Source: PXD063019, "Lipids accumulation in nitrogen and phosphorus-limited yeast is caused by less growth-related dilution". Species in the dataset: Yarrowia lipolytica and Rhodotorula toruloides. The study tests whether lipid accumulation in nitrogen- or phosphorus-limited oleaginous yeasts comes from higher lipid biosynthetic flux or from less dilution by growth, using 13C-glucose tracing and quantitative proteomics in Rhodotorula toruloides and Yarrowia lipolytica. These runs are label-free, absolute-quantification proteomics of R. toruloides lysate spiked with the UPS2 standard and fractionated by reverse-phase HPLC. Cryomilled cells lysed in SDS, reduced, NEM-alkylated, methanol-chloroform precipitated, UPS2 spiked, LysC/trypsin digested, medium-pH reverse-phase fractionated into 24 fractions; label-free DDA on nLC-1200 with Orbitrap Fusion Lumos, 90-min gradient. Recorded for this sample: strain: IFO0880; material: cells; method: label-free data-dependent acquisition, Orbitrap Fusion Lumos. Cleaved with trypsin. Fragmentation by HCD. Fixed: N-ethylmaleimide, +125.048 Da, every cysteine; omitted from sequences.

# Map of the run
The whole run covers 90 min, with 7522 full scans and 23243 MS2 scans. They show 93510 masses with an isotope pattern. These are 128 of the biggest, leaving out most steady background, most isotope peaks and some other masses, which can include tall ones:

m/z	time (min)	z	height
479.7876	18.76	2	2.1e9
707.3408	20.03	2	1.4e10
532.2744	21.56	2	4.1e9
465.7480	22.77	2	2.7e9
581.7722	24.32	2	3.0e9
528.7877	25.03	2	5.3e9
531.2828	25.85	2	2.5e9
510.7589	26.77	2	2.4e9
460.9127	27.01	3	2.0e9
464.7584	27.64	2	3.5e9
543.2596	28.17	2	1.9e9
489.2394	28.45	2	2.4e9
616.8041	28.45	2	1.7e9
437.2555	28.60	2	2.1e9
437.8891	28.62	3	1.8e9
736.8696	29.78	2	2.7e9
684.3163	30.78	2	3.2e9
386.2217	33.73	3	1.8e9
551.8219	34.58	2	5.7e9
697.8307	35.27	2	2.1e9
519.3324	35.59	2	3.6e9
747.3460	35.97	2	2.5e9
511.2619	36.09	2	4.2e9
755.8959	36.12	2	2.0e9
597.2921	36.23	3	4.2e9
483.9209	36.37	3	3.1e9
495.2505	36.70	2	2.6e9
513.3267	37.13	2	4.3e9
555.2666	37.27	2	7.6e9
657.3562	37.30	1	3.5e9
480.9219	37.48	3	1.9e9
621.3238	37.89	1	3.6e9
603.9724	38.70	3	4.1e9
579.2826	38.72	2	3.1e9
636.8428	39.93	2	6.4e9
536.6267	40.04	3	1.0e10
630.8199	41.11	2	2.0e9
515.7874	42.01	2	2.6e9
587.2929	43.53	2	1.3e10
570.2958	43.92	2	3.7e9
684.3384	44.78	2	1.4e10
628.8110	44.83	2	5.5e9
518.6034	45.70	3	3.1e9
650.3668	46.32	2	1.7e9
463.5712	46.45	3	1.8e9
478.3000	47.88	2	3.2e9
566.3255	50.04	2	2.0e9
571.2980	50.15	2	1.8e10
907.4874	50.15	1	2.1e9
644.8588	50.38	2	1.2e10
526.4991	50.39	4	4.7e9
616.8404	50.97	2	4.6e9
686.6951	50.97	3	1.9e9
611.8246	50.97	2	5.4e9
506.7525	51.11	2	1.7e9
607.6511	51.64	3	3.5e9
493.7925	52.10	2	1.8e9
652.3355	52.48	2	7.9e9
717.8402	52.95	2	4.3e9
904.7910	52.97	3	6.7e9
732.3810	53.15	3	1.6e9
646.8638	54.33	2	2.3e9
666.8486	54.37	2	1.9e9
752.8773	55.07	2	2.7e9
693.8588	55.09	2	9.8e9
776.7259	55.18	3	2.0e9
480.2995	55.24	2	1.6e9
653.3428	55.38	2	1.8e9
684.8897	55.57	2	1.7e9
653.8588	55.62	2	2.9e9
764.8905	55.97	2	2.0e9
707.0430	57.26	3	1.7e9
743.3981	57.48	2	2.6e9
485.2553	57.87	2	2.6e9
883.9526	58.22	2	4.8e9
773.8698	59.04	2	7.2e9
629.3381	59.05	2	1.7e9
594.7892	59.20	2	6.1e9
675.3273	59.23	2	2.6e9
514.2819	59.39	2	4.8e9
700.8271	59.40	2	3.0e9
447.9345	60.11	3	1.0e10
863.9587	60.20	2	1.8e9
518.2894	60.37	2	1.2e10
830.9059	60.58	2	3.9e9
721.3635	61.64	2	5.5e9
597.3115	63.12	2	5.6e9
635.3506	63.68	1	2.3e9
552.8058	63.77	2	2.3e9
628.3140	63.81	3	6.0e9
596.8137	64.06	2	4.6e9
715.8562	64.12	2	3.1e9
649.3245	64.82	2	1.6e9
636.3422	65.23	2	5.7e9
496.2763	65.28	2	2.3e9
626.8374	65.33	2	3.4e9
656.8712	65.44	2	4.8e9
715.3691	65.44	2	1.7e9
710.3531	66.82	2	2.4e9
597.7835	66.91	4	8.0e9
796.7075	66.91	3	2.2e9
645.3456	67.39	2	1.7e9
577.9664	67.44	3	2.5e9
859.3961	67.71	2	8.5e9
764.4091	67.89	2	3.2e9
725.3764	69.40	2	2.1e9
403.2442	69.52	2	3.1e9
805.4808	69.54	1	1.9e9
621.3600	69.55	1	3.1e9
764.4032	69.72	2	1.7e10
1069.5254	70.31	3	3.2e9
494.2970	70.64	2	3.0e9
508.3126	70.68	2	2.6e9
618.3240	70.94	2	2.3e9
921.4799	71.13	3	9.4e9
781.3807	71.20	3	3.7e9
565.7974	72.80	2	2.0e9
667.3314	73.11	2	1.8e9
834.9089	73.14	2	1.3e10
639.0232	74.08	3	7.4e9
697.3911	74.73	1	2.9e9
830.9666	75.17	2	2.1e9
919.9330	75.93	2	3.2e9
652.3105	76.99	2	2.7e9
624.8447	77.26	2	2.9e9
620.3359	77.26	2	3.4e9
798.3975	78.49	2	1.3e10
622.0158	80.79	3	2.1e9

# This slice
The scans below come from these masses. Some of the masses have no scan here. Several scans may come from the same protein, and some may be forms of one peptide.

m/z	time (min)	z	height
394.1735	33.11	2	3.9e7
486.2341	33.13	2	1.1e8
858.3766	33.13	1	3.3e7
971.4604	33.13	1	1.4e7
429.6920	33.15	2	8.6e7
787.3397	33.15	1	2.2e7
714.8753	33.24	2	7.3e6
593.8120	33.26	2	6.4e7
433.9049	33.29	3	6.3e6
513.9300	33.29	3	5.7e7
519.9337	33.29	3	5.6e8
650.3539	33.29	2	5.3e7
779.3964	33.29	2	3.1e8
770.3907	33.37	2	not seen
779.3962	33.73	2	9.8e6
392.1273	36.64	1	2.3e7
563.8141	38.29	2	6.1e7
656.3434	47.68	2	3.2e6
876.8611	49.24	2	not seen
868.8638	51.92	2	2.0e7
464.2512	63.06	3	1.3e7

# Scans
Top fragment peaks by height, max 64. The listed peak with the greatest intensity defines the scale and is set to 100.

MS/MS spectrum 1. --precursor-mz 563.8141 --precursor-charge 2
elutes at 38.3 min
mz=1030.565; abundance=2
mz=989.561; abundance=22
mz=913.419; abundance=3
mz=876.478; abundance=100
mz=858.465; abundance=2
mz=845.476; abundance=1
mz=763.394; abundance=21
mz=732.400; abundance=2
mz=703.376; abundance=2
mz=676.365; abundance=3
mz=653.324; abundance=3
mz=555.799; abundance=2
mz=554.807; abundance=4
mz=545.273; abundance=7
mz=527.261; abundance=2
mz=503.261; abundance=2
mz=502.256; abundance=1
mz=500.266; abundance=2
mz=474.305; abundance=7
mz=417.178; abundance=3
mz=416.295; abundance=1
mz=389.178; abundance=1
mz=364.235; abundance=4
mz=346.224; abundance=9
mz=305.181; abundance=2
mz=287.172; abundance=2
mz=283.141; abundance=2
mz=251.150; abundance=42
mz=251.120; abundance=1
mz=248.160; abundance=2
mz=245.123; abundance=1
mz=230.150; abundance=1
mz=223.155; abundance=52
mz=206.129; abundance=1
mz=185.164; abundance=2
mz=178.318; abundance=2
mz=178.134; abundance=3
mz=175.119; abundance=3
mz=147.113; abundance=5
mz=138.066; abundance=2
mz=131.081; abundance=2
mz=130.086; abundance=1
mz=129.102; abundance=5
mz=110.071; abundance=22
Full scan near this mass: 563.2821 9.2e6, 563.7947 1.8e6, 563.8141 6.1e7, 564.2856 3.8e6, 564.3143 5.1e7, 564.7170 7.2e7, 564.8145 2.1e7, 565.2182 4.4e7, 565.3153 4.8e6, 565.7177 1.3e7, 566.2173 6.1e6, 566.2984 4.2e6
Assignment: HILSSDVISR (prob. 0.99)
Fragment assignments:
mz,ion
876.478,y8
223.155,a2
251.150,b2
989.561,y9
110.071,immonium H
763.394,y7
346.224,b3-18
474.305,y4
554.807,precursor-18^2
364.235,b3
676.365,y6
175.119,y1
653.324,b6
858.465,y8-18
245.123,y2-17

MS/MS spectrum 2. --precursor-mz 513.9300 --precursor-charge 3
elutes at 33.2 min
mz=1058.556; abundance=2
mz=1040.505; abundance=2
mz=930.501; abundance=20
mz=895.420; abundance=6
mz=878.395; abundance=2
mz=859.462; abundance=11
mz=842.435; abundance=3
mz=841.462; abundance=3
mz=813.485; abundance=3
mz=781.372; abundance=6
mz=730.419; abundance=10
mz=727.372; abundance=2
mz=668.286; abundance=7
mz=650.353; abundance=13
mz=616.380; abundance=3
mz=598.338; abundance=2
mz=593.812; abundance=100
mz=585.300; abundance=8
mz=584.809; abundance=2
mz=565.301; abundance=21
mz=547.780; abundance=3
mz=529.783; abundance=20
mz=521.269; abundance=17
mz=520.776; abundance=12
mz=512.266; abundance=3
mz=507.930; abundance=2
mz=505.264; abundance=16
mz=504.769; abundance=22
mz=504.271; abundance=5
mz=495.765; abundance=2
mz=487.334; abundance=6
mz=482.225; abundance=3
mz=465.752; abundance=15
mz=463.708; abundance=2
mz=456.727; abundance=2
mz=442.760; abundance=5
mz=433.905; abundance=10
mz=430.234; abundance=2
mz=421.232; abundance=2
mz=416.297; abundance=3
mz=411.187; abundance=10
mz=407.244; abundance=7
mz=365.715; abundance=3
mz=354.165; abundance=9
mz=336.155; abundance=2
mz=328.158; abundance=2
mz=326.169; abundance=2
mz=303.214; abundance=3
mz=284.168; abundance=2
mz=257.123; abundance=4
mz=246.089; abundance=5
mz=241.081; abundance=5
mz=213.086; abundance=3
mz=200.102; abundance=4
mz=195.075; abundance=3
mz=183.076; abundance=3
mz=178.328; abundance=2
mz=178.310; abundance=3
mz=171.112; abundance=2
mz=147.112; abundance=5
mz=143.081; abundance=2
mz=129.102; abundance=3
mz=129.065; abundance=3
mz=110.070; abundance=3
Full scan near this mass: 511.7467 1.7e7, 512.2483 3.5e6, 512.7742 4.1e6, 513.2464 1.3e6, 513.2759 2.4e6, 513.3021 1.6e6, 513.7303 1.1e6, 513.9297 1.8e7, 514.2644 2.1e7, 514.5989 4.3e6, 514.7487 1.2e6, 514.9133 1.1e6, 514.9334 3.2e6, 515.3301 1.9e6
Assignment: [-18.0106]-EELGAQAENEALRK (prob. 0.75)
Fragment assignments:
mz,ion
593.812,y11^2
565.301,y10^2
930.501,y8
529.783,y9^2
521.269,y9-17^2
465.752,y8^2
650.353,y12^2
520.776,y9-18^2
859.462,y7
433.905,y12^3
730.419,y6
411.187,b4
354.165,b3
585.300,y11-17^2
487.334,y4
241.081,b2
147.112,y1
257.123,int. GAQ
200.102,int. AQ
482.225,b5
616.380,y5
213.086,a2
416.297,y3
129.065,int. GA
365.715,y6^2
303.214,y2
842.435,y7-17
129.102,y1-18
1058.556,y9
326.169,a3
584.809,y11-18^2
507.930,precursor-18^3
430.234,y7^2
421.232,y7-18^2
171.112,int. LG
336.155,b3-18

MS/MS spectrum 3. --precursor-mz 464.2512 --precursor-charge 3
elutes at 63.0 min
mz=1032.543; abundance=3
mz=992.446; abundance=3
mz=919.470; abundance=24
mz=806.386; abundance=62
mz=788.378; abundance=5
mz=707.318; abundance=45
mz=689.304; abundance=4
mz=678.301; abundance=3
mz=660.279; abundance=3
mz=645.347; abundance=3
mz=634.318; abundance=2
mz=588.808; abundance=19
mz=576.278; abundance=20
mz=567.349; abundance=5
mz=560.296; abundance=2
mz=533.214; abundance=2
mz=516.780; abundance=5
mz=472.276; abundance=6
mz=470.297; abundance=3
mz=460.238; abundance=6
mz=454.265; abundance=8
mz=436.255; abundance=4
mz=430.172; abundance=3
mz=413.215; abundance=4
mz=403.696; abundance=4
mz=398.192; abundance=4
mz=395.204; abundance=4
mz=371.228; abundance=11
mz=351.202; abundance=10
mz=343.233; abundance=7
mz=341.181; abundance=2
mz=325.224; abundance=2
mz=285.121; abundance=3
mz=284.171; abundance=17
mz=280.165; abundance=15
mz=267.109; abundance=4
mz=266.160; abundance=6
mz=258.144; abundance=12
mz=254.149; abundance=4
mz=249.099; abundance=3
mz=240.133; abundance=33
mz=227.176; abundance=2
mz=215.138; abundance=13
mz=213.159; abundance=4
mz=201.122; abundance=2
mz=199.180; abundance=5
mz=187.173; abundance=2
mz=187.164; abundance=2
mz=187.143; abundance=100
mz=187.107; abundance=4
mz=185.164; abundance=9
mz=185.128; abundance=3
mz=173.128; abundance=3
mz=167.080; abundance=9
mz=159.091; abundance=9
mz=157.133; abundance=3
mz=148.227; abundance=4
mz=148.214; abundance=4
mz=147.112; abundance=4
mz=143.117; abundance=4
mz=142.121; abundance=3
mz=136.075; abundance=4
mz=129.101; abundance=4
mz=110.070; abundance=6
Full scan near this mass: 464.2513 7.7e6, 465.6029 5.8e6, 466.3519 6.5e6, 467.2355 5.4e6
Assignment: TLGSLIVMYEHK (prob. 0.99)
Fragment assignments:
mz,ion
187.143,a2
806.386,y6
707.318,y5
240.133,int. LGS-18
919.470,y7
576.278,y4
588.808,y10^2
284.171,y2
215.138,b2
258.144,int. LGS
371.228,int. LGSL
185.164,int. IV-28
454.265,b5-18
266.160,y2-18
460.238,y7^2
110.070,immonium H
472.276,b5
567.349,b6-18
199.180,int. LI-28
788.378,y6-18
516.780,y8^2
689.304,y5-18
413.215,y3
395.204,y3-18
147.112,y1
136.075,immonium Y
129.101,y1-18
403.696,y6^2
267.109,int. EH
254.149,b3-18
213.159,int. IV
430.172,int. YEH
173.128,int. SL-28
645.347,y11^2
249.099,int. EH-18
1032.543,y8
341.181,b4-18
227.176,int. LI
201.122,int. SL
560.296,y9^2

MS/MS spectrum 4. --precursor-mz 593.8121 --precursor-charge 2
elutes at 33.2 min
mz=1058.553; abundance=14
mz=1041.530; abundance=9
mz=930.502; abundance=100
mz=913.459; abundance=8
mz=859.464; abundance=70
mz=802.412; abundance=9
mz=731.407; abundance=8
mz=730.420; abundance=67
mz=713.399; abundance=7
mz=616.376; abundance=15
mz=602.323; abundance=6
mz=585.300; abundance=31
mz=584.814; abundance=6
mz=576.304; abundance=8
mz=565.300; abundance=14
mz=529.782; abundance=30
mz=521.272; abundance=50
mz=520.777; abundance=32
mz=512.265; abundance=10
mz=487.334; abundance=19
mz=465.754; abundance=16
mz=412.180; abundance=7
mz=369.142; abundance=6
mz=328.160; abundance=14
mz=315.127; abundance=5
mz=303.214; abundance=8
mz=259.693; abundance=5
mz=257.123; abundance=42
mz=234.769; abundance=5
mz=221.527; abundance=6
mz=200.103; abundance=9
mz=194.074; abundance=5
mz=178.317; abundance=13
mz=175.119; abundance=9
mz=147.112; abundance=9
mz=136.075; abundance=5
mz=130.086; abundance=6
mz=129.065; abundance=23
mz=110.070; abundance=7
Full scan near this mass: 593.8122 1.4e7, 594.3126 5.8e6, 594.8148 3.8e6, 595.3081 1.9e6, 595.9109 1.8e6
Assignment: GAQAENEALRK (prob. 0.99)
Fragment assignments:
mz,ion
930.502,y8
859.464,y7
730.420,y6
521.272,y9-17^2
257.123,b3
520.777,y9-18^2
585.300,precursor-17^2
529.782,y9^2
129.065,b2
487.334,y4
465.754,y8^2
616.376,y5
1058.553,y9
328.160,b4
565.300,y10^2
1041.530,y9-17
200.103,int. AQ
147.112,y1
303.214,y2
713.399,y6-17
130.086,y1-17
315.127,int. AEN

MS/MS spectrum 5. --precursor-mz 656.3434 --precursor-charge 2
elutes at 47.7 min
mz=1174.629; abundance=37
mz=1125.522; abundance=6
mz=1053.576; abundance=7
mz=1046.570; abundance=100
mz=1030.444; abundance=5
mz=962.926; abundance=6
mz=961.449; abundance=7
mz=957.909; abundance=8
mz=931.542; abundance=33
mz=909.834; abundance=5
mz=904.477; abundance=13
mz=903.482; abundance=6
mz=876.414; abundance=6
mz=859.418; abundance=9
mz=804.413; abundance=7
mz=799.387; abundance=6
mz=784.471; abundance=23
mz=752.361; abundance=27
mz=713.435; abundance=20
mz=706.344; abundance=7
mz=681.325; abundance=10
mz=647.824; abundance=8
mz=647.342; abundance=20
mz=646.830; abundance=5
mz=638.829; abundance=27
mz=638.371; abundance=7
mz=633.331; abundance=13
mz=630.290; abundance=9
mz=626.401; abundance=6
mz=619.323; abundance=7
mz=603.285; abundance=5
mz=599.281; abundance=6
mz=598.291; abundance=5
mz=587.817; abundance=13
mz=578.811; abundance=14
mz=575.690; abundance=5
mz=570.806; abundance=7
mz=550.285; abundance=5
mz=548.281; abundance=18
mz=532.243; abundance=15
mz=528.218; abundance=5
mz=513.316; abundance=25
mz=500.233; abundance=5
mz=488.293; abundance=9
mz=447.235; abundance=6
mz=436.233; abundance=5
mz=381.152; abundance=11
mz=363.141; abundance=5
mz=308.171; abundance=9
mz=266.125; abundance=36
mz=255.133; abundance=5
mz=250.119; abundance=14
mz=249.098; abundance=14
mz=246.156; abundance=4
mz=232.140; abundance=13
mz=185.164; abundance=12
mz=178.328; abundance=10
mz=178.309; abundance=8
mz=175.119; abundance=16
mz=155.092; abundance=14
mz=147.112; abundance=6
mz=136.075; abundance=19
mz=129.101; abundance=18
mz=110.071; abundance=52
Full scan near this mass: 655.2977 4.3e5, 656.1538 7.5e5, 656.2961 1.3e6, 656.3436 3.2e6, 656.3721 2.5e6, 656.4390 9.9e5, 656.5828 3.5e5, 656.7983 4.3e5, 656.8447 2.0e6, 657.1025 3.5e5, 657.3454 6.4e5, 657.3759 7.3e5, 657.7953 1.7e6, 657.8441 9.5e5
Assignment: HQDFASLPAVAR (prob. 0.99)
Fragment assignments:
mz,ion
1046.570,y10
110.071,immonium H
1174.629,y11
266.125,b2
931.542,y9
513.316,y5
784.471,y8
647.342,precursor-18^2
713.435,y7
175.119,y1
578.811,y11-18^2
249.098,b2-17
587.817,y11^2
381.152,b3
647.824,precursor-17^2
626.401,y6
799.387,b7
528.218,b4
363.141,b3-18
246.156,y2

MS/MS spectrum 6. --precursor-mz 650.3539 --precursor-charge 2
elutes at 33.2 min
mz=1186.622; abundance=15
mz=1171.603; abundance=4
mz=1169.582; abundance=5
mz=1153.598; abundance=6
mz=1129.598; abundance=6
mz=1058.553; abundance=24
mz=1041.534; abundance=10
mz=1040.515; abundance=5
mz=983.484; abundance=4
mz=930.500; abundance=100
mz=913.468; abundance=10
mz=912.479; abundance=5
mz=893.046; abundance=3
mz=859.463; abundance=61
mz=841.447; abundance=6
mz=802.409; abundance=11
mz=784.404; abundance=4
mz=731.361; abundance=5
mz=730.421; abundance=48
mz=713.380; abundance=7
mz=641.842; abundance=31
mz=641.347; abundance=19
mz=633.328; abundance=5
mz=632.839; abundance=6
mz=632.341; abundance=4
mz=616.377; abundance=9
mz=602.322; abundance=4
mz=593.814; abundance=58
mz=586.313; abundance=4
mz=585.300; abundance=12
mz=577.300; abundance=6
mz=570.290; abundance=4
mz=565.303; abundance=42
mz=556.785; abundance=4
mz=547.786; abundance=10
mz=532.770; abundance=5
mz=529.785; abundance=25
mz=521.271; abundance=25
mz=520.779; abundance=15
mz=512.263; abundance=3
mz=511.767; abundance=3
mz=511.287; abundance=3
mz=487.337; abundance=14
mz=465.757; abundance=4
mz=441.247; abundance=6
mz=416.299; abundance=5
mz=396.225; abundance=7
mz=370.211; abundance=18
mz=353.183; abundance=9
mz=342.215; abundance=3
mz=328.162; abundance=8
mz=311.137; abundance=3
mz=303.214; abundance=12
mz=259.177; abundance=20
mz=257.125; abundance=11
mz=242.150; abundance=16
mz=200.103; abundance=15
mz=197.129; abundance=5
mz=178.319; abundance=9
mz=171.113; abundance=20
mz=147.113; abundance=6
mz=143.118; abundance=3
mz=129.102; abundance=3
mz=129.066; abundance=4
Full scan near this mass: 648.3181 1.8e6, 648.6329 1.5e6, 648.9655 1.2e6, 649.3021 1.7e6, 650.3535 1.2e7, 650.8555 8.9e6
Against scan 4, the neutral mass is about 113.08 Da heavier. The two peak together, so the shorter may have broken off the longer in the ion source. The peaks in common include scan 4's y5, y6, y7, y8, y8^2, y9, y9^2 and y10^2. Moved by the same mass: that scan's b2 to 242.150 (b3 here), b3 to 370.211 (b4 here), b4 to 441.247 (b5 here).
Assignment: LGAQAENEALRK (prob. 0.99)
Fragment assignments:
mz,ion
930.500,y8
859.463,y7
593.814,y11^2
730.421,y6
565.303,y10^2
641.842,precursor-17^2
529.785,y9^2
521.271,y9-17^2
1058.553,y9
171.113,b2
641.347,precursor-18^2
370.211,b4
242.150,b3
200.103,int. AQ
1186.622,y11
520.779,y9-18^2
487.337,y4
585.300,y11-17^2
303.214,y2
257.125,int. GAQ
913.468,y8-17
1041.534,y9-17
616.377,y5
353.183,b4-17
328.162,int. GAQA
147.113,y1
577.300,b11^2
841.447,y7-18
441.247,b5
1129.598,y10
1153.598,b11
416.299,y3
129.066,int. GA
556.785,y10-17^2
570.290,b6
465.757,y8^2
143.118,a2
129.102,y1-18
342.215,a4

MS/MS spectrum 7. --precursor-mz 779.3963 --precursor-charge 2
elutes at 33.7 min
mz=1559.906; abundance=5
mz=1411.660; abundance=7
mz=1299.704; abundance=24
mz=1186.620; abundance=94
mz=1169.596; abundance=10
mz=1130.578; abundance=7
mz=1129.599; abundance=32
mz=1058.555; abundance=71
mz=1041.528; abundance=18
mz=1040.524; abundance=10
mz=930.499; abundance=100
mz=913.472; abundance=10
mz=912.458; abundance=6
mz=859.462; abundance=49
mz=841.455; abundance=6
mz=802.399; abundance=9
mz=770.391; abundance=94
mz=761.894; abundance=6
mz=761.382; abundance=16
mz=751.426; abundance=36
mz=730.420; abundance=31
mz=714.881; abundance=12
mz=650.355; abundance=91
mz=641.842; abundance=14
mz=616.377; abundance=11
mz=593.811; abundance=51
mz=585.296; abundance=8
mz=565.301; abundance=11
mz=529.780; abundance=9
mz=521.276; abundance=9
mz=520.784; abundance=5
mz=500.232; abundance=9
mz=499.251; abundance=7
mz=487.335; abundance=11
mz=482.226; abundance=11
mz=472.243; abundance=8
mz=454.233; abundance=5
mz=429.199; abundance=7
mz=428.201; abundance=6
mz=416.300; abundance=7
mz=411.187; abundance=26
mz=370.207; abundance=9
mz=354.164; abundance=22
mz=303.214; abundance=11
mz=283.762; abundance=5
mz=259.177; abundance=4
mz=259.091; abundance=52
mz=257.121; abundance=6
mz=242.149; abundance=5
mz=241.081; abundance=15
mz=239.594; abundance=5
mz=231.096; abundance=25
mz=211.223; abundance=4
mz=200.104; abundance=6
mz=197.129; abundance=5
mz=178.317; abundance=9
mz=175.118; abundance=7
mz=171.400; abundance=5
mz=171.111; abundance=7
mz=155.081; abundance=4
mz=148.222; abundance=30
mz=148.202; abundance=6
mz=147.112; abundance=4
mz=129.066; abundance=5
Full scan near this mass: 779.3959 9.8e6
Compared with scan 6, the neutral mass is about 258.08 Da heavier. Shared peaks include that scan's y7, y8, y9, y9^2, y10, y10^2, y11 and y11^2. Moved by the same mass: scan 6's b2 to 429.199 (b4 here), b3 to 500.232 (b5 here).
Assignment: EELGAQAENEALRK (prob. 0.99)
Fragment assignments:
mz,ion
930.499,y8
770.391,precursor-18^2
1186.620,y11
650.355,y12^2
1058.555,y9
259.091,b2
593.811,y11^2
859.462,y7
1129.599,y10
730.420,y6
411.187,b4-18
231.096,a2
1299.704,y12
354.164,b3-18
1041.528,y9-17
241.081,b2-18
641.842,y12-17^2
714.881,y13^2
487.335,y4
303.214,y2
482.226,b5-18
565.301,y10^2
616.377,y5
1169.596,y11-17
913.472,y8-17
529.780,y9^2
500.232,b5
370.207,int. LGAQ
521.276,y9-17^2
585.296,y11-17^2
472.243,a5
416.300,y3
429.199,b4
171.111,int. LG
841.455,y7-18
200.104,int. AQ
520.784,y9-18^2
129.066,int. GA
242.149,int. LGA
147.112,y1

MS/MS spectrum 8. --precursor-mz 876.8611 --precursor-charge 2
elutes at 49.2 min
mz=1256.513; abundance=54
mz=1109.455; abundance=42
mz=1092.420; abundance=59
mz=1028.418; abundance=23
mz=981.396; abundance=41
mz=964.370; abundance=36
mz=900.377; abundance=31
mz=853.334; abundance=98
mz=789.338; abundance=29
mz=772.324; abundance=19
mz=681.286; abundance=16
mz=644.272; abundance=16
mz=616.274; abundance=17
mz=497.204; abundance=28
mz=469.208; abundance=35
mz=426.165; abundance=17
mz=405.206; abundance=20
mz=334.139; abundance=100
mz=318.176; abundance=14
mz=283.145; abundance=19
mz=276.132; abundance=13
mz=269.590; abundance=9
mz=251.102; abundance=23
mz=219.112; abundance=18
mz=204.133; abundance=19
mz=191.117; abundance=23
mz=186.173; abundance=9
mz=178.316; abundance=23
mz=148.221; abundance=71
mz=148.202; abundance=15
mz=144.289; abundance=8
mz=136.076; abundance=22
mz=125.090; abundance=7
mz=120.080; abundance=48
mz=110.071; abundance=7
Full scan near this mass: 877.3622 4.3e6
Assignment: FADYFQQGDM[+15.9949]ESNGK (prob. 0.99)
Fragment assignments:
mz,ion
334.139,b3
853.334,y8
1092.420,y10-17
1256.513,y11
120.080,immonium F
1109.455,y10
981.396,y9
964.370,y9-17
469.208,a4
900.377,b7
789.338,y8-64
497.204,b4
191.117,a2
136.076,immonium Y
405.206,y4
204.133,y2
772.324,b6
219.112,b2
616.274,a5
426.165,int. DYF
644.272,b5
681.286,y6
318.176,y3
276.132,int. FQ

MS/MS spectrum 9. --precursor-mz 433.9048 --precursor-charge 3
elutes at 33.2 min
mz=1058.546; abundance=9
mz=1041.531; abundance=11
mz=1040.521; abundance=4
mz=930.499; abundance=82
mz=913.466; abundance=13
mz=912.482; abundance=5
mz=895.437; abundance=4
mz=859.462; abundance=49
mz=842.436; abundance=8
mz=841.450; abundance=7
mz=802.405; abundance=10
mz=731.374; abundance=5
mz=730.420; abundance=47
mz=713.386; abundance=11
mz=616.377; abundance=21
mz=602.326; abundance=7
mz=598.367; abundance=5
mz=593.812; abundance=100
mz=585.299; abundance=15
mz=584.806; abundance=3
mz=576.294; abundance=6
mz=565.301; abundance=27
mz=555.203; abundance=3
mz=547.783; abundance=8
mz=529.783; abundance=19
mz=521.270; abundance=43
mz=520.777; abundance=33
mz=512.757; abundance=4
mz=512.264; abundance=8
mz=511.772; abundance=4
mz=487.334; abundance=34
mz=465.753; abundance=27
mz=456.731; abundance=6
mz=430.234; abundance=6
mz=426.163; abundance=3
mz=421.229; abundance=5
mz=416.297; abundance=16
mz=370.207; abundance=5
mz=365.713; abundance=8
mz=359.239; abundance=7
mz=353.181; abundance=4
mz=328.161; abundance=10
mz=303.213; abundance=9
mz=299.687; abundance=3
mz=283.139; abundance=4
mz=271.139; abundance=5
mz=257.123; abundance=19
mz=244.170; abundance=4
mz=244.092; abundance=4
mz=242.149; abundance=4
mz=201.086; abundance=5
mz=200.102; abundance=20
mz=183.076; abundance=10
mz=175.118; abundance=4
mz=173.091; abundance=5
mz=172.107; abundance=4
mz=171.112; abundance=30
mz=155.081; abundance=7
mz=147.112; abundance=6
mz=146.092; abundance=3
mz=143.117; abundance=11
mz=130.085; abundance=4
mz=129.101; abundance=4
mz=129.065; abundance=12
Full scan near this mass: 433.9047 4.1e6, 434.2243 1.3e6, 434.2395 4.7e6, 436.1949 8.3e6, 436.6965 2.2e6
Same neutral mass as scan 6, in a different charge state and at about the same time. The peaks in common include scan 6's y5, y6, y7, y8, y8^2, y9^2, y10^2 and y11^2.
Assignment: LGAQAENEALRK (prob. 0.99)
Fragment assignments:
mz,ion
593.812,y11^2
930.499,y8
859.462,y7
730.420,y6
521.270,y9-17^2
487.334,y4
520.777,y9-18^2
171.112,b2
465.753,y8^2
565.301,y10^2
616.377,y5
200.102,int. AQ
529.783,y9^2
257.123,int. GAQ
416.297,y3
585.299,y11-17^2
913.466,y8-17
129.065,int. GA
143.117,a2
713.386,y6-17
1041.531,y9-17
328.161,int. GAQA
183.076,int. AE-18
303.213,y2
842.436,y7-17
365.713,y6^2
841.450,y7-18
147.112,y1
430.234,y7^2
421.229,y7-18^2
173.091,int. AE-28
598.367,y5-18
271.139,int. AQA
912.482,y8-18
370.207,b4
201.086,int. AE
129.101,y1-18
242.149,b3
244.092,int. EN
244.170,y4^2
353.181,b4-17
130.085,y1-17
172.107,int. AQ-28
299.687,y5-18^2
584.806,y11-18^2

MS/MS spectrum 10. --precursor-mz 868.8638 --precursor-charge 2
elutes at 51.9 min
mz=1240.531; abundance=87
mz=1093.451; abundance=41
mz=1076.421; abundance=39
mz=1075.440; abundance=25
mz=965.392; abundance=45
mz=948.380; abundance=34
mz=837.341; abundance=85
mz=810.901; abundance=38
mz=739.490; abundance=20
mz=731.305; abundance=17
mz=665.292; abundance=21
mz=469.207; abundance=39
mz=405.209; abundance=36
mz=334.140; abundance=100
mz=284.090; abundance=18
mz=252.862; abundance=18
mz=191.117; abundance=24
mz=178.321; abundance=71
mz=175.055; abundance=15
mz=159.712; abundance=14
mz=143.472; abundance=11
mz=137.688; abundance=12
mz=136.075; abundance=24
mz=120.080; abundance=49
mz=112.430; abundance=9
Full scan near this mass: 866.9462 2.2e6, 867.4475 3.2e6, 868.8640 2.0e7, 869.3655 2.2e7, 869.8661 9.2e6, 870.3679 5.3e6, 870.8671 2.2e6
Against scan 8, this peptide measures about 15.99 Da lighter. Shared peaks include that scan's b3 and y4. Shifted by that mass: scan 8's y6 to 665.292, y8 to 837.341, y9 to 965.392, y10 to 1093.451, y11 to 1240.531.
Assignment: FADYFQQGDMESNGK (prob. 0.99)
Fragment assignments:
mz,ion
334.140,b3
1240.531,y11
837.341,y8
120.080,immonium F
965.392,y9
1093.451,y10
1076.421,y10-17
405.209,y4
948.380,y9-17
1075.440,y10-18
136.075,immonium Y
191.117,a2
665.292,y6

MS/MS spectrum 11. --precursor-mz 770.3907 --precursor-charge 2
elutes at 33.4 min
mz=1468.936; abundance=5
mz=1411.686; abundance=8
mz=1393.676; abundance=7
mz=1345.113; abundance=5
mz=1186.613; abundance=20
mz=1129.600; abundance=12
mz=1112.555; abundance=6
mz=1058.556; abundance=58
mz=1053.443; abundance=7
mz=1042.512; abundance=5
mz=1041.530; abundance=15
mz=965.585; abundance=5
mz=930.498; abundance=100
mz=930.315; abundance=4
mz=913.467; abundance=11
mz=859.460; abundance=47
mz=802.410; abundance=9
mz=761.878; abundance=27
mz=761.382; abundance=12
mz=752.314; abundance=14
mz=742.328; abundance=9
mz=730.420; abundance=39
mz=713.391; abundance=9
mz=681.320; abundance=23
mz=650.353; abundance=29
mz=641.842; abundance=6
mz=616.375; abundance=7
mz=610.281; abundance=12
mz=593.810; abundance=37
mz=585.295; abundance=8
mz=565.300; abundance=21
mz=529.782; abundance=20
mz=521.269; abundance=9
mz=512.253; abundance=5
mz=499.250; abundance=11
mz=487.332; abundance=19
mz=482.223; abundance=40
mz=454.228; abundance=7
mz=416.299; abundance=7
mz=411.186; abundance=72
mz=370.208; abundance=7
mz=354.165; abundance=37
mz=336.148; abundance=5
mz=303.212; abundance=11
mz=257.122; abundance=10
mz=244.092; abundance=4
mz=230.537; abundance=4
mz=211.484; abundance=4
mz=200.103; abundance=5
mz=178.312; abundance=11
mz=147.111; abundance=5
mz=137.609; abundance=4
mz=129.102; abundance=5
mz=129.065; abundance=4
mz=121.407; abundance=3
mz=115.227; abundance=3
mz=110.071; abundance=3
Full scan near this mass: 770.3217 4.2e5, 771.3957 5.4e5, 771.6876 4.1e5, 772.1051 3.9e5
Relative to scan 7, the neutral mass is about 18.01 Da lighter. Recurring here: scan 7's y8, y9, y9^2, y10, y10^2, y11, y11^2 and y12^2. Shifted by that mass: that scan's b4 to 411.186, b5 to 482.223.
Assignment: [-18.0106]-EELGAQAENEALRK (prob. 0.75)
Fragment assignments:
mz,ion
930.498,y8
411.186,b4
1058.556,y9
859.460,y7
482.223,b5
730.420,y6
354.165,b3
593.810,y11^2
650.353,y12^2
761.878,precursor-17^2
681.320,b7
565.300,y10^2
1186.613,y11
529.782,y9^2
487.332,y4
1041.530,y9-17
610.281,b6
1129.600,y10
761.382,precursor-18^2
303.212,y2
913.467,y8-17
257.122,int. GAQ
521.269,y9-17^2
713.391,y6-17
585.295,y11-17^2
1393.676,b13
416.299,y3
616.375,y5
370.208,int. LGAQ
1053.443,b10
454.228,a5
641.842,y12-17^2
200.103,int. AQ
147.111,y1
129.102,y1-18
244.092,int. EN
129.065,int. GA

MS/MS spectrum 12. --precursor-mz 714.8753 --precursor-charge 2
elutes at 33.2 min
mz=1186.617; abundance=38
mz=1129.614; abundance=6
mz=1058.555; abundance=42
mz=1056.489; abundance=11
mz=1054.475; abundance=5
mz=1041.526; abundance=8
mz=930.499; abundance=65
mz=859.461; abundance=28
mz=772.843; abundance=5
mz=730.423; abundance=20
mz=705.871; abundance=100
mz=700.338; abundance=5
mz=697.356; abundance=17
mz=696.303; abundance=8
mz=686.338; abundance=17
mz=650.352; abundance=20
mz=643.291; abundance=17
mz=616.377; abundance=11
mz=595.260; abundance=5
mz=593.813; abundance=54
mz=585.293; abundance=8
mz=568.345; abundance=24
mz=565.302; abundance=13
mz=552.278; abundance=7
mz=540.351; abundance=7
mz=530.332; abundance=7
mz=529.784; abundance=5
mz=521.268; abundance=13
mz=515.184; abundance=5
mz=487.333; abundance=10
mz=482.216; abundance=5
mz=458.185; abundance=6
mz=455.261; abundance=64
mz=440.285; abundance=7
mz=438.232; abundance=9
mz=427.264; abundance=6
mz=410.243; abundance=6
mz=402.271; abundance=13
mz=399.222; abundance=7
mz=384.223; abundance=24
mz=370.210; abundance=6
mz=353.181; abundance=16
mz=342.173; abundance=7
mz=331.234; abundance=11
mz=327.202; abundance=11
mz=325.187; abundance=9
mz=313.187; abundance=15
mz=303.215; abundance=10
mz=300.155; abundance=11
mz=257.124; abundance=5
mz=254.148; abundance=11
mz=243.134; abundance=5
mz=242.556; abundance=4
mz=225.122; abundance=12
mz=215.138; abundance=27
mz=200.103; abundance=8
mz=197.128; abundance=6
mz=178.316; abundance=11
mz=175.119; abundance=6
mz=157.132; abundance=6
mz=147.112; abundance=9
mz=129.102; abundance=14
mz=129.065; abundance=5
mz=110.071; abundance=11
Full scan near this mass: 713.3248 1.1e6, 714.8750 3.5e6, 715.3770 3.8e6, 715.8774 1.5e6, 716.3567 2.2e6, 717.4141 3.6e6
Against scan 7, this peptide measures about 129.04 Da lighter. The peaks in common include scan 7's y7, y8, y9, y9^2, y10^2, y11, y11^2 and y12^2. Shifted by that mass: scan 7's b4 to 300.155 (b3 here).
Assignment: ELGAQAENEALRK (prob. 0.99)
Fragment assignments:
mz,ion
705.871,precursor-18^2
930.499,y8
593.813,y11^2
1058.555,y9
1186.617,y11
859.461,y7
215.138,a2
650.352,y12^2
730.423,y6
353.181,b4-18
129.102,y1-18
565.302,y10^2
521.268,y9-17^2
225.122,b2-18
300.155,b3
616.377,y5
487.333,y4
303.215,y2
147.112,y1
1041.526,y9-17
585.293,y11-17^2
200.103,int. AQ
552.278,b6-18
370.210,int. LGAQ
129.065,int. GA
529.784,y9^2
257.124,int. GAQ
243.134,b2

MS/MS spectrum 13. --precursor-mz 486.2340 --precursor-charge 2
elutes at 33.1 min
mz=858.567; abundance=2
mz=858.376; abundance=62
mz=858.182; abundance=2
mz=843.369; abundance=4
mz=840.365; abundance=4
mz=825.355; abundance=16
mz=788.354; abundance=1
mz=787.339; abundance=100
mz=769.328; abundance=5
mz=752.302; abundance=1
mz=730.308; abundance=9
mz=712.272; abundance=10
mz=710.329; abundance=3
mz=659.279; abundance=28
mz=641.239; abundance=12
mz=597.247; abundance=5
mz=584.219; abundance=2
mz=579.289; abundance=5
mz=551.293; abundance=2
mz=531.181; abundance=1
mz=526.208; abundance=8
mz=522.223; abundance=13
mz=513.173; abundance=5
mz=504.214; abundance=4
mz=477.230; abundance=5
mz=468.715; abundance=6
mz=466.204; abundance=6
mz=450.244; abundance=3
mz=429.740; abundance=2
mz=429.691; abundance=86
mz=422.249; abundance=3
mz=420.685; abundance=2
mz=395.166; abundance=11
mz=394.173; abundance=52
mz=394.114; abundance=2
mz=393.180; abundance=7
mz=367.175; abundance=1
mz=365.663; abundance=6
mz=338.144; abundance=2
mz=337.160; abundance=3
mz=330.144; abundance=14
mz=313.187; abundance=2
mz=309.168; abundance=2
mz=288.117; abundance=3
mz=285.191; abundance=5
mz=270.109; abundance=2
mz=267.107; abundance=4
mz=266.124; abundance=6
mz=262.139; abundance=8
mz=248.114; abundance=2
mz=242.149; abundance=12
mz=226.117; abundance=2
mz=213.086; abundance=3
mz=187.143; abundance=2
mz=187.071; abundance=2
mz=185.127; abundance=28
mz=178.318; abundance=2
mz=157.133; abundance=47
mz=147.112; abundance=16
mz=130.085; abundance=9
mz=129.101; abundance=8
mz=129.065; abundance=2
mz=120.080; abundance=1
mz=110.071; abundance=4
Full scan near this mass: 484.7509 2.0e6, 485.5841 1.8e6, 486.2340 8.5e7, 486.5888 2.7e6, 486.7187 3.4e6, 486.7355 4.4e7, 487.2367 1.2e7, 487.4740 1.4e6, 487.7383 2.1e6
Assignment: LAGAHEMDK (prob. 0.99)
Fragment assignments:
mz,ion
787.339,y7
429.691,y8^2
858.376,y8
394.173,y7^2
157.133,a2
659.279,y5
185.127,b2
147.112,y1
825.355,b8
330.144,y5^2
522.223,y4
242.149,b3
395.166,int. GAHE
130.085,y1-17
129.101,y1-18
262.139,y2
393.180,y3
266.124,int. GAH
365.663,y6^2
513.173,int. HEMD
477.230,precursor-18^2
769.328,y7-18
285.191,a4
579.289,b6
504.214,y4-18
110.071,immonium H
840.365,y8-18
267.107,int. HE
337.160,int. AGAH
710.329,b7
450.244,b5
422.249,a5
420.685,y8-18^2
313.187,b4
551.293,a6
129.065,int. AG
338.144,int. AHE

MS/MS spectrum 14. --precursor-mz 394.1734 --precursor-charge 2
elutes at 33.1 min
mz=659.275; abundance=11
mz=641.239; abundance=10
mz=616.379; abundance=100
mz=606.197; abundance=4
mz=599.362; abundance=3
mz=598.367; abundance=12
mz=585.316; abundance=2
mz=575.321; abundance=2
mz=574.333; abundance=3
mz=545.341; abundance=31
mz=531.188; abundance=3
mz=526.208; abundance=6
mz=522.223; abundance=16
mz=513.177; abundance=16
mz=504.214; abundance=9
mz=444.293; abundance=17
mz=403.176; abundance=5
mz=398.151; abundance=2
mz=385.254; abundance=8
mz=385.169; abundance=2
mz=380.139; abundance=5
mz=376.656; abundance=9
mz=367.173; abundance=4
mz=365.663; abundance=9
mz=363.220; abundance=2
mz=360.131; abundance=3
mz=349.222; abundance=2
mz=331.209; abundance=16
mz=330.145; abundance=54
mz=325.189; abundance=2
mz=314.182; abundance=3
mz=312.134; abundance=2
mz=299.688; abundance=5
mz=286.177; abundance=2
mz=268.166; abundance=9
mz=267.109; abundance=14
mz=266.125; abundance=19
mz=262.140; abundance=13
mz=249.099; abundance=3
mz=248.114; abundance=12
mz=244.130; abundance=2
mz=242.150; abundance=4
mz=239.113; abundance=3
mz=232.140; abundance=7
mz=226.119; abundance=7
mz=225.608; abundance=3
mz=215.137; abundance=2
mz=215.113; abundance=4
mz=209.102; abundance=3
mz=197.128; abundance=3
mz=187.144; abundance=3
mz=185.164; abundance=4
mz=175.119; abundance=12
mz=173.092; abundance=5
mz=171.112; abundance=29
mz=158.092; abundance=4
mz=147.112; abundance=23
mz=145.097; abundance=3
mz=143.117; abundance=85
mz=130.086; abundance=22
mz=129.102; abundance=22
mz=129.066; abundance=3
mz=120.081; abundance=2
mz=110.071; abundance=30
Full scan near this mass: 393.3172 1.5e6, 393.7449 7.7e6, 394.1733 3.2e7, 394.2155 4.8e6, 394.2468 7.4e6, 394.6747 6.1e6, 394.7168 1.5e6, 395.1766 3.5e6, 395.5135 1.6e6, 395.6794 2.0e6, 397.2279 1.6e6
Compared with scan 13, this peptide measures about 184.12 Da lighter. The two peak together, so the shorter may have broken off the longer in the ion source. Shared peaks include that scan's y1, y2, y4, y5^2 and y6^2. Moved by the same mass: that scan's b4 to 129.066 (b2 here), b5 to 266.125 (b3 here), b7 to 526.208 (b5 here), b8 to 641.239 (b6 here).
Assignment: GAHEMDK (prob. 0.98)
Fragment assignments:
mz,ion
330.145,y5^2
110.071,immonium H
147.112,y1
129.102,y1-18
130.086,y1-17
266.125,b3
513.177,int. HEMD
522.223,y4
262.140,y2
248.114,b3-18
641.239,b6
365.663,y6^2
504.214,y4-18
526.208,b5
380.139,int. HEM-18
129.066,b2
244.130,y2-18
398.151,int. HEM
385.169,precursor-18^2

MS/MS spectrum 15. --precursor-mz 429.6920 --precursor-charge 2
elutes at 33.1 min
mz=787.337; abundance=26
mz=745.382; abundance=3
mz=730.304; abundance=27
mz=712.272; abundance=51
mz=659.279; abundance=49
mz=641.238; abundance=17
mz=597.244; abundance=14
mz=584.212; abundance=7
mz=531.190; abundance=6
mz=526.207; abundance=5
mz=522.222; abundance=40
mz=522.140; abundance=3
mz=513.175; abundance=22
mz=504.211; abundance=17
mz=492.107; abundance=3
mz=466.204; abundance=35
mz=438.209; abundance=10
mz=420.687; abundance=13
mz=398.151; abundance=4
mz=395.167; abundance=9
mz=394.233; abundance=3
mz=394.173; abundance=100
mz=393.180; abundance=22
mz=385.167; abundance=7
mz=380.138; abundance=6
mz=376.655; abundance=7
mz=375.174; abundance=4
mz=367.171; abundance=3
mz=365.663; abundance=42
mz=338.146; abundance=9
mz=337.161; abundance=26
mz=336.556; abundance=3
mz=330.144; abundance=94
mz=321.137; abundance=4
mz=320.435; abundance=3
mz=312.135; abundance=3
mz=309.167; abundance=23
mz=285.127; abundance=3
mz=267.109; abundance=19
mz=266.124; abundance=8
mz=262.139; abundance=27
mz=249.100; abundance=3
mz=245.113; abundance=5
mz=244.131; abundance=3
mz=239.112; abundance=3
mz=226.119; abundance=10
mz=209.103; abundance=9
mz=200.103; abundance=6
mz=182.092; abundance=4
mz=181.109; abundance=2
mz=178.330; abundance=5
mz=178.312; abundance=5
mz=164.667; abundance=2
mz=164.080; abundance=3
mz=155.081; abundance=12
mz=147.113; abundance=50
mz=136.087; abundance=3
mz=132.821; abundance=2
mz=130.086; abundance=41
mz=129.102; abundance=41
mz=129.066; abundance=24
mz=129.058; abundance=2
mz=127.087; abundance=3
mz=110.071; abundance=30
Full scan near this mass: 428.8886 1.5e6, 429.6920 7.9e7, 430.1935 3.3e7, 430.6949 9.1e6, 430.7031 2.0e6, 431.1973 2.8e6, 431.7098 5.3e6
Relative to scan 14, this peptide measures about 71.04 Da heavier. The peaks in common include that scan's y1, y2, y4, y5^2 and y6^2. Shifted by that mass: that scan's b2 to 200.103 (b3 here), b3 to 337.161 (b4 here), b5 to 597.244 (b6 here), b6 to 712.272 (b7 here).
Assignment: AGAHEMDK (prob. 0.99)
Fragment assignments:
mz,ion
394.173,y7^2
330.144,y5^2
712.272,b7
147.113,y1
659.279,y5
365.663,y6^2
130.086,y1-17
129.102,y1-18
522.222,y4
466.204,b5
110.071,immonium H
262.139,y2
337.161,b4
787.337,y7
129.066,b2
309.167,a4
393.180,y3
513.175,int. HEMD
267.109,int. HE
504.211,y4-18
597.244,b6
420.687,precursor-18^2
438.209,a5
395.167,int. GAHE
209.103,int. AH
338.146,int. AHE
266.124,int. GAH
385.167,y7-18^2
380.138,int. HEM-18
200.103,b3
245.113,y2-17
182.092,b3-18
398.151,int. HEM
321.137,y5-18^2
239.112,int. HE-28
244.131,y2-18
249.100,int. HE-18
181.109,int. AH-28

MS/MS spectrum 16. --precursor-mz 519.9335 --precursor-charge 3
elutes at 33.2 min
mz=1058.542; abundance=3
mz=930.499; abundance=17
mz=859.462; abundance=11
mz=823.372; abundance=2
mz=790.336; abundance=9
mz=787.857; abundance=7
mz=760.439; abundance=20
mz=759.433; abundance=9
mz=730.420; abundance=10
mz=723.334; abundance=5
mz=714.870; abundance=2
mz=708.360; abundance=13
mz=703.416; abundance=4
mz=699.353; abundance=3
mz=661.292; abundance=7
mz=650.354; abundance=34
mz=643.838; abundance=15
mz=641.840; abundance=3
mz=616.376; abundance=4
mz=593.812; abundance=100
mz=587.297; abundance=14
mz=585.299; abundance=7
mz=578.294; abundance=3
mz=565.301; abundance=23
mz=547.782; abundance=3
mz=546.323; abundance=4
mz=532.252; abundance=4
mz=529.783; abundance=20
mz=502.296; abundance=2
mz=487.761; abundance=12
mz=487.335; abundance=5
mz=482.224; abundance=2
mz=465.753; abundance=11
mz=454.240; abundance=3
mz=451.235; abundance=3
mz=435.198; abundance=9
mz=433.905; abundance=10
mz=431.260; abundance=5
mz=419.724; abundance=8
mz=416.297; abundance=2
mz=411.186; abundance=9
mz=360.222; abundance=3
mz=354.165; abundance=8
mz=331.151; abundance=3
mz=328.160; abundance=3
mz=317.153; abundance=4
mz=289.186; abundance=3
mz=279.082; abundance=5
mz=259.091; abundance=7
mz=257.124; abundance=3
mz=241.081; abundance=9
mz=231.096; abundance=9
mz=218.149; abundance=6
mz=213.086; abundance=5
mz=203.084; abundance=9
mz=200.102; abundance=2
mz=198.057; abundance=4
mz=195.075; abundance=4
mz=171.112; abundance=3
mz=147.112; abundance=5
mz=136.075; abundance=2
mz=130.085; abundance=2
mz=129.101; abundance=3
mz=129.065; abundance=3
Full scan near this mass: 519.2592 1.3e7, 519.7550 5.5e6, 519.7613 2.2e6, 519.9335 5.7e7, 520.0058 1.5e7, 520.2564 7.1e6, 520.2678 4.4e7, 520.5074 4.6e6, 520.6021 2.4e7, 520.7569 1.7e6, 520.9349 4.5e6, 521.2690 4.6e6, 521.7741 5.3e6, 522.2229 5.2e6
The same neutral mass as scan 7, at another charge. The peaks in common include that scan's y6, y7, y8, y9^2, y10^2, y11^2, y12^2 and y13^2.
Assignment: EELGAQAENEALRK (prob. 0.99)
Fragment assignments:
mz,ion
593.812,y11^2
650.354,y12^2
565.301,y10^2
529.783,y9^2
930.499,y8
465.753,y8^2
859.462,y7
730.420,y6
433.905,y12^3
411.186,b4-18
231.096,a2
241.081,b2-18
354.165,b3-18
585.299,y11-17^2
259.091,b2
147.112,y1
487.335,y4
616.376,y5
129.101,y1-18
129.065,int. GA
257.124,int. GAQ
171.112,int. LG
641.840,y12-17^2
328.160,int. GAQA
416.297,y3
714.870,y13^2
200.102,int. AQ
482.224,b5-18
130.085,y1-17

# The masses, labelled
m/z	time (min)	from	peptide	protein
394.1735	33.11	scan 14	GAHEMDK	Glucose-6-phosphate isomerase (A0A2T0A2N0)
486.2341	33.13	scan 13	LAGAHEMDK	Glucose-6-phosphate isomerase (A0A2T0A2N0)
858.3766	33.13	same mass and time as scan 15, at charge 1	AGAHEMDK	Glucose-6-phosphate isomerase (A0A2T0A2N0)
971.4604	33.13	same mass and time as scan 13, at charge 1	LAGAHEMDK	Glucose-6-phosphate isomerase (A0A2T0A2N0)
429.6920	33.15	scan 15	AGAHEMDK	Glucose-6-phosphate isomerase (A0A2T0A2N0)
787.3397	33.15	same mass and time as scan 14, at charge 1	GAHEMDK	Glucose-6-phosphate isomerase (A0A2T0A2N0)
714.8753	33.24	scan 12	ELGAQAENEALRK	Glucose-6-phosphate isomerase (A0A2T0A2N0)
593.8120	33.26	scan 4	GAQAENEALRK	Glucose-6-phosphate isomerase (A0A2T0A2N0)
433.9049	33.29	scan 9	LGAQAENEALRK	Glucose-6-phosphate isomerase (A0A2T0A2N0)
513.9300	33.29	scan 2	[-18.0106]-EELGAQAENEALRK (uncertain)	Glucose-6-phosphate isomerase (A0A2T0A2N0), if the peptide is right
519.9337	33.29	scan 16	EELGAQAENEALRK	Glucose-6-phosphate isomerase (A0A2T0A2N0)
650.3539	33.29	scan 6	LGAQAENEALRK	Glucose-6-phosphate isomerase (A0A2T0A2N0)
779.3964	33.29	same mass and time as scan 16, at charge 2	EELGAQAENEALRK	Glucose-6-phosphate isomerase (A0A2T0A2N0)
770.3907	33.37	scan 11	[-18.0106]-EELGAQAENEALRK (uncertain)	Glucose-6-phosphate isomerase (A0A2T0A2N0), if the peptide is right
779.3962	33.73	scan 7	EELGAQAENEALRK	Glucose-6-phosphate isomerase (A0A2T0A2N0)
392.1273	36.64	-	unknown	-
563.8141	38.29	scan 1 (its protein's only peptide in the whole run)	HILSSDVISR	RHTO0S02e06414g1_1 (A0A061AGR0) (rests on one peptide)
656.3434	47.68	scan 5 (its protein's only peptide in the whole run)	HQDFASLPAVAR	Uncharacterized protein (A0A0K3CID1) (rests on one peptide)
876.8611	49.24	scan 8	FADYFQQGDM[+15.9949]ESNGK	Glucose-6-phosphate isomerase (A0A2T0A2N0)
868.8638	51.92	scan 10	FADYFQQGDMESNGK	Glucose-6-phosphate isomerase (A0A2T0A2N0)
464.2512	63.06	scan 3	TLGSLIVMYEHK	Glucose-6-phosphate isomerase (A0A2T0A2N0)

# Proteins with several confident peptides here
- Scans 3, 4, 6, 7, 8, 9, 10, 12, 13, 14, 15 and 16: 9 peptides of Glucose-6-phosphate isomerase (AAT19DRAFT_9589, A0A2T0A2N0). These scans cover residues 299-307, 350-364, 449-462 and 484-495 of its 551 residues. Scans 2 and 11 may belong here too.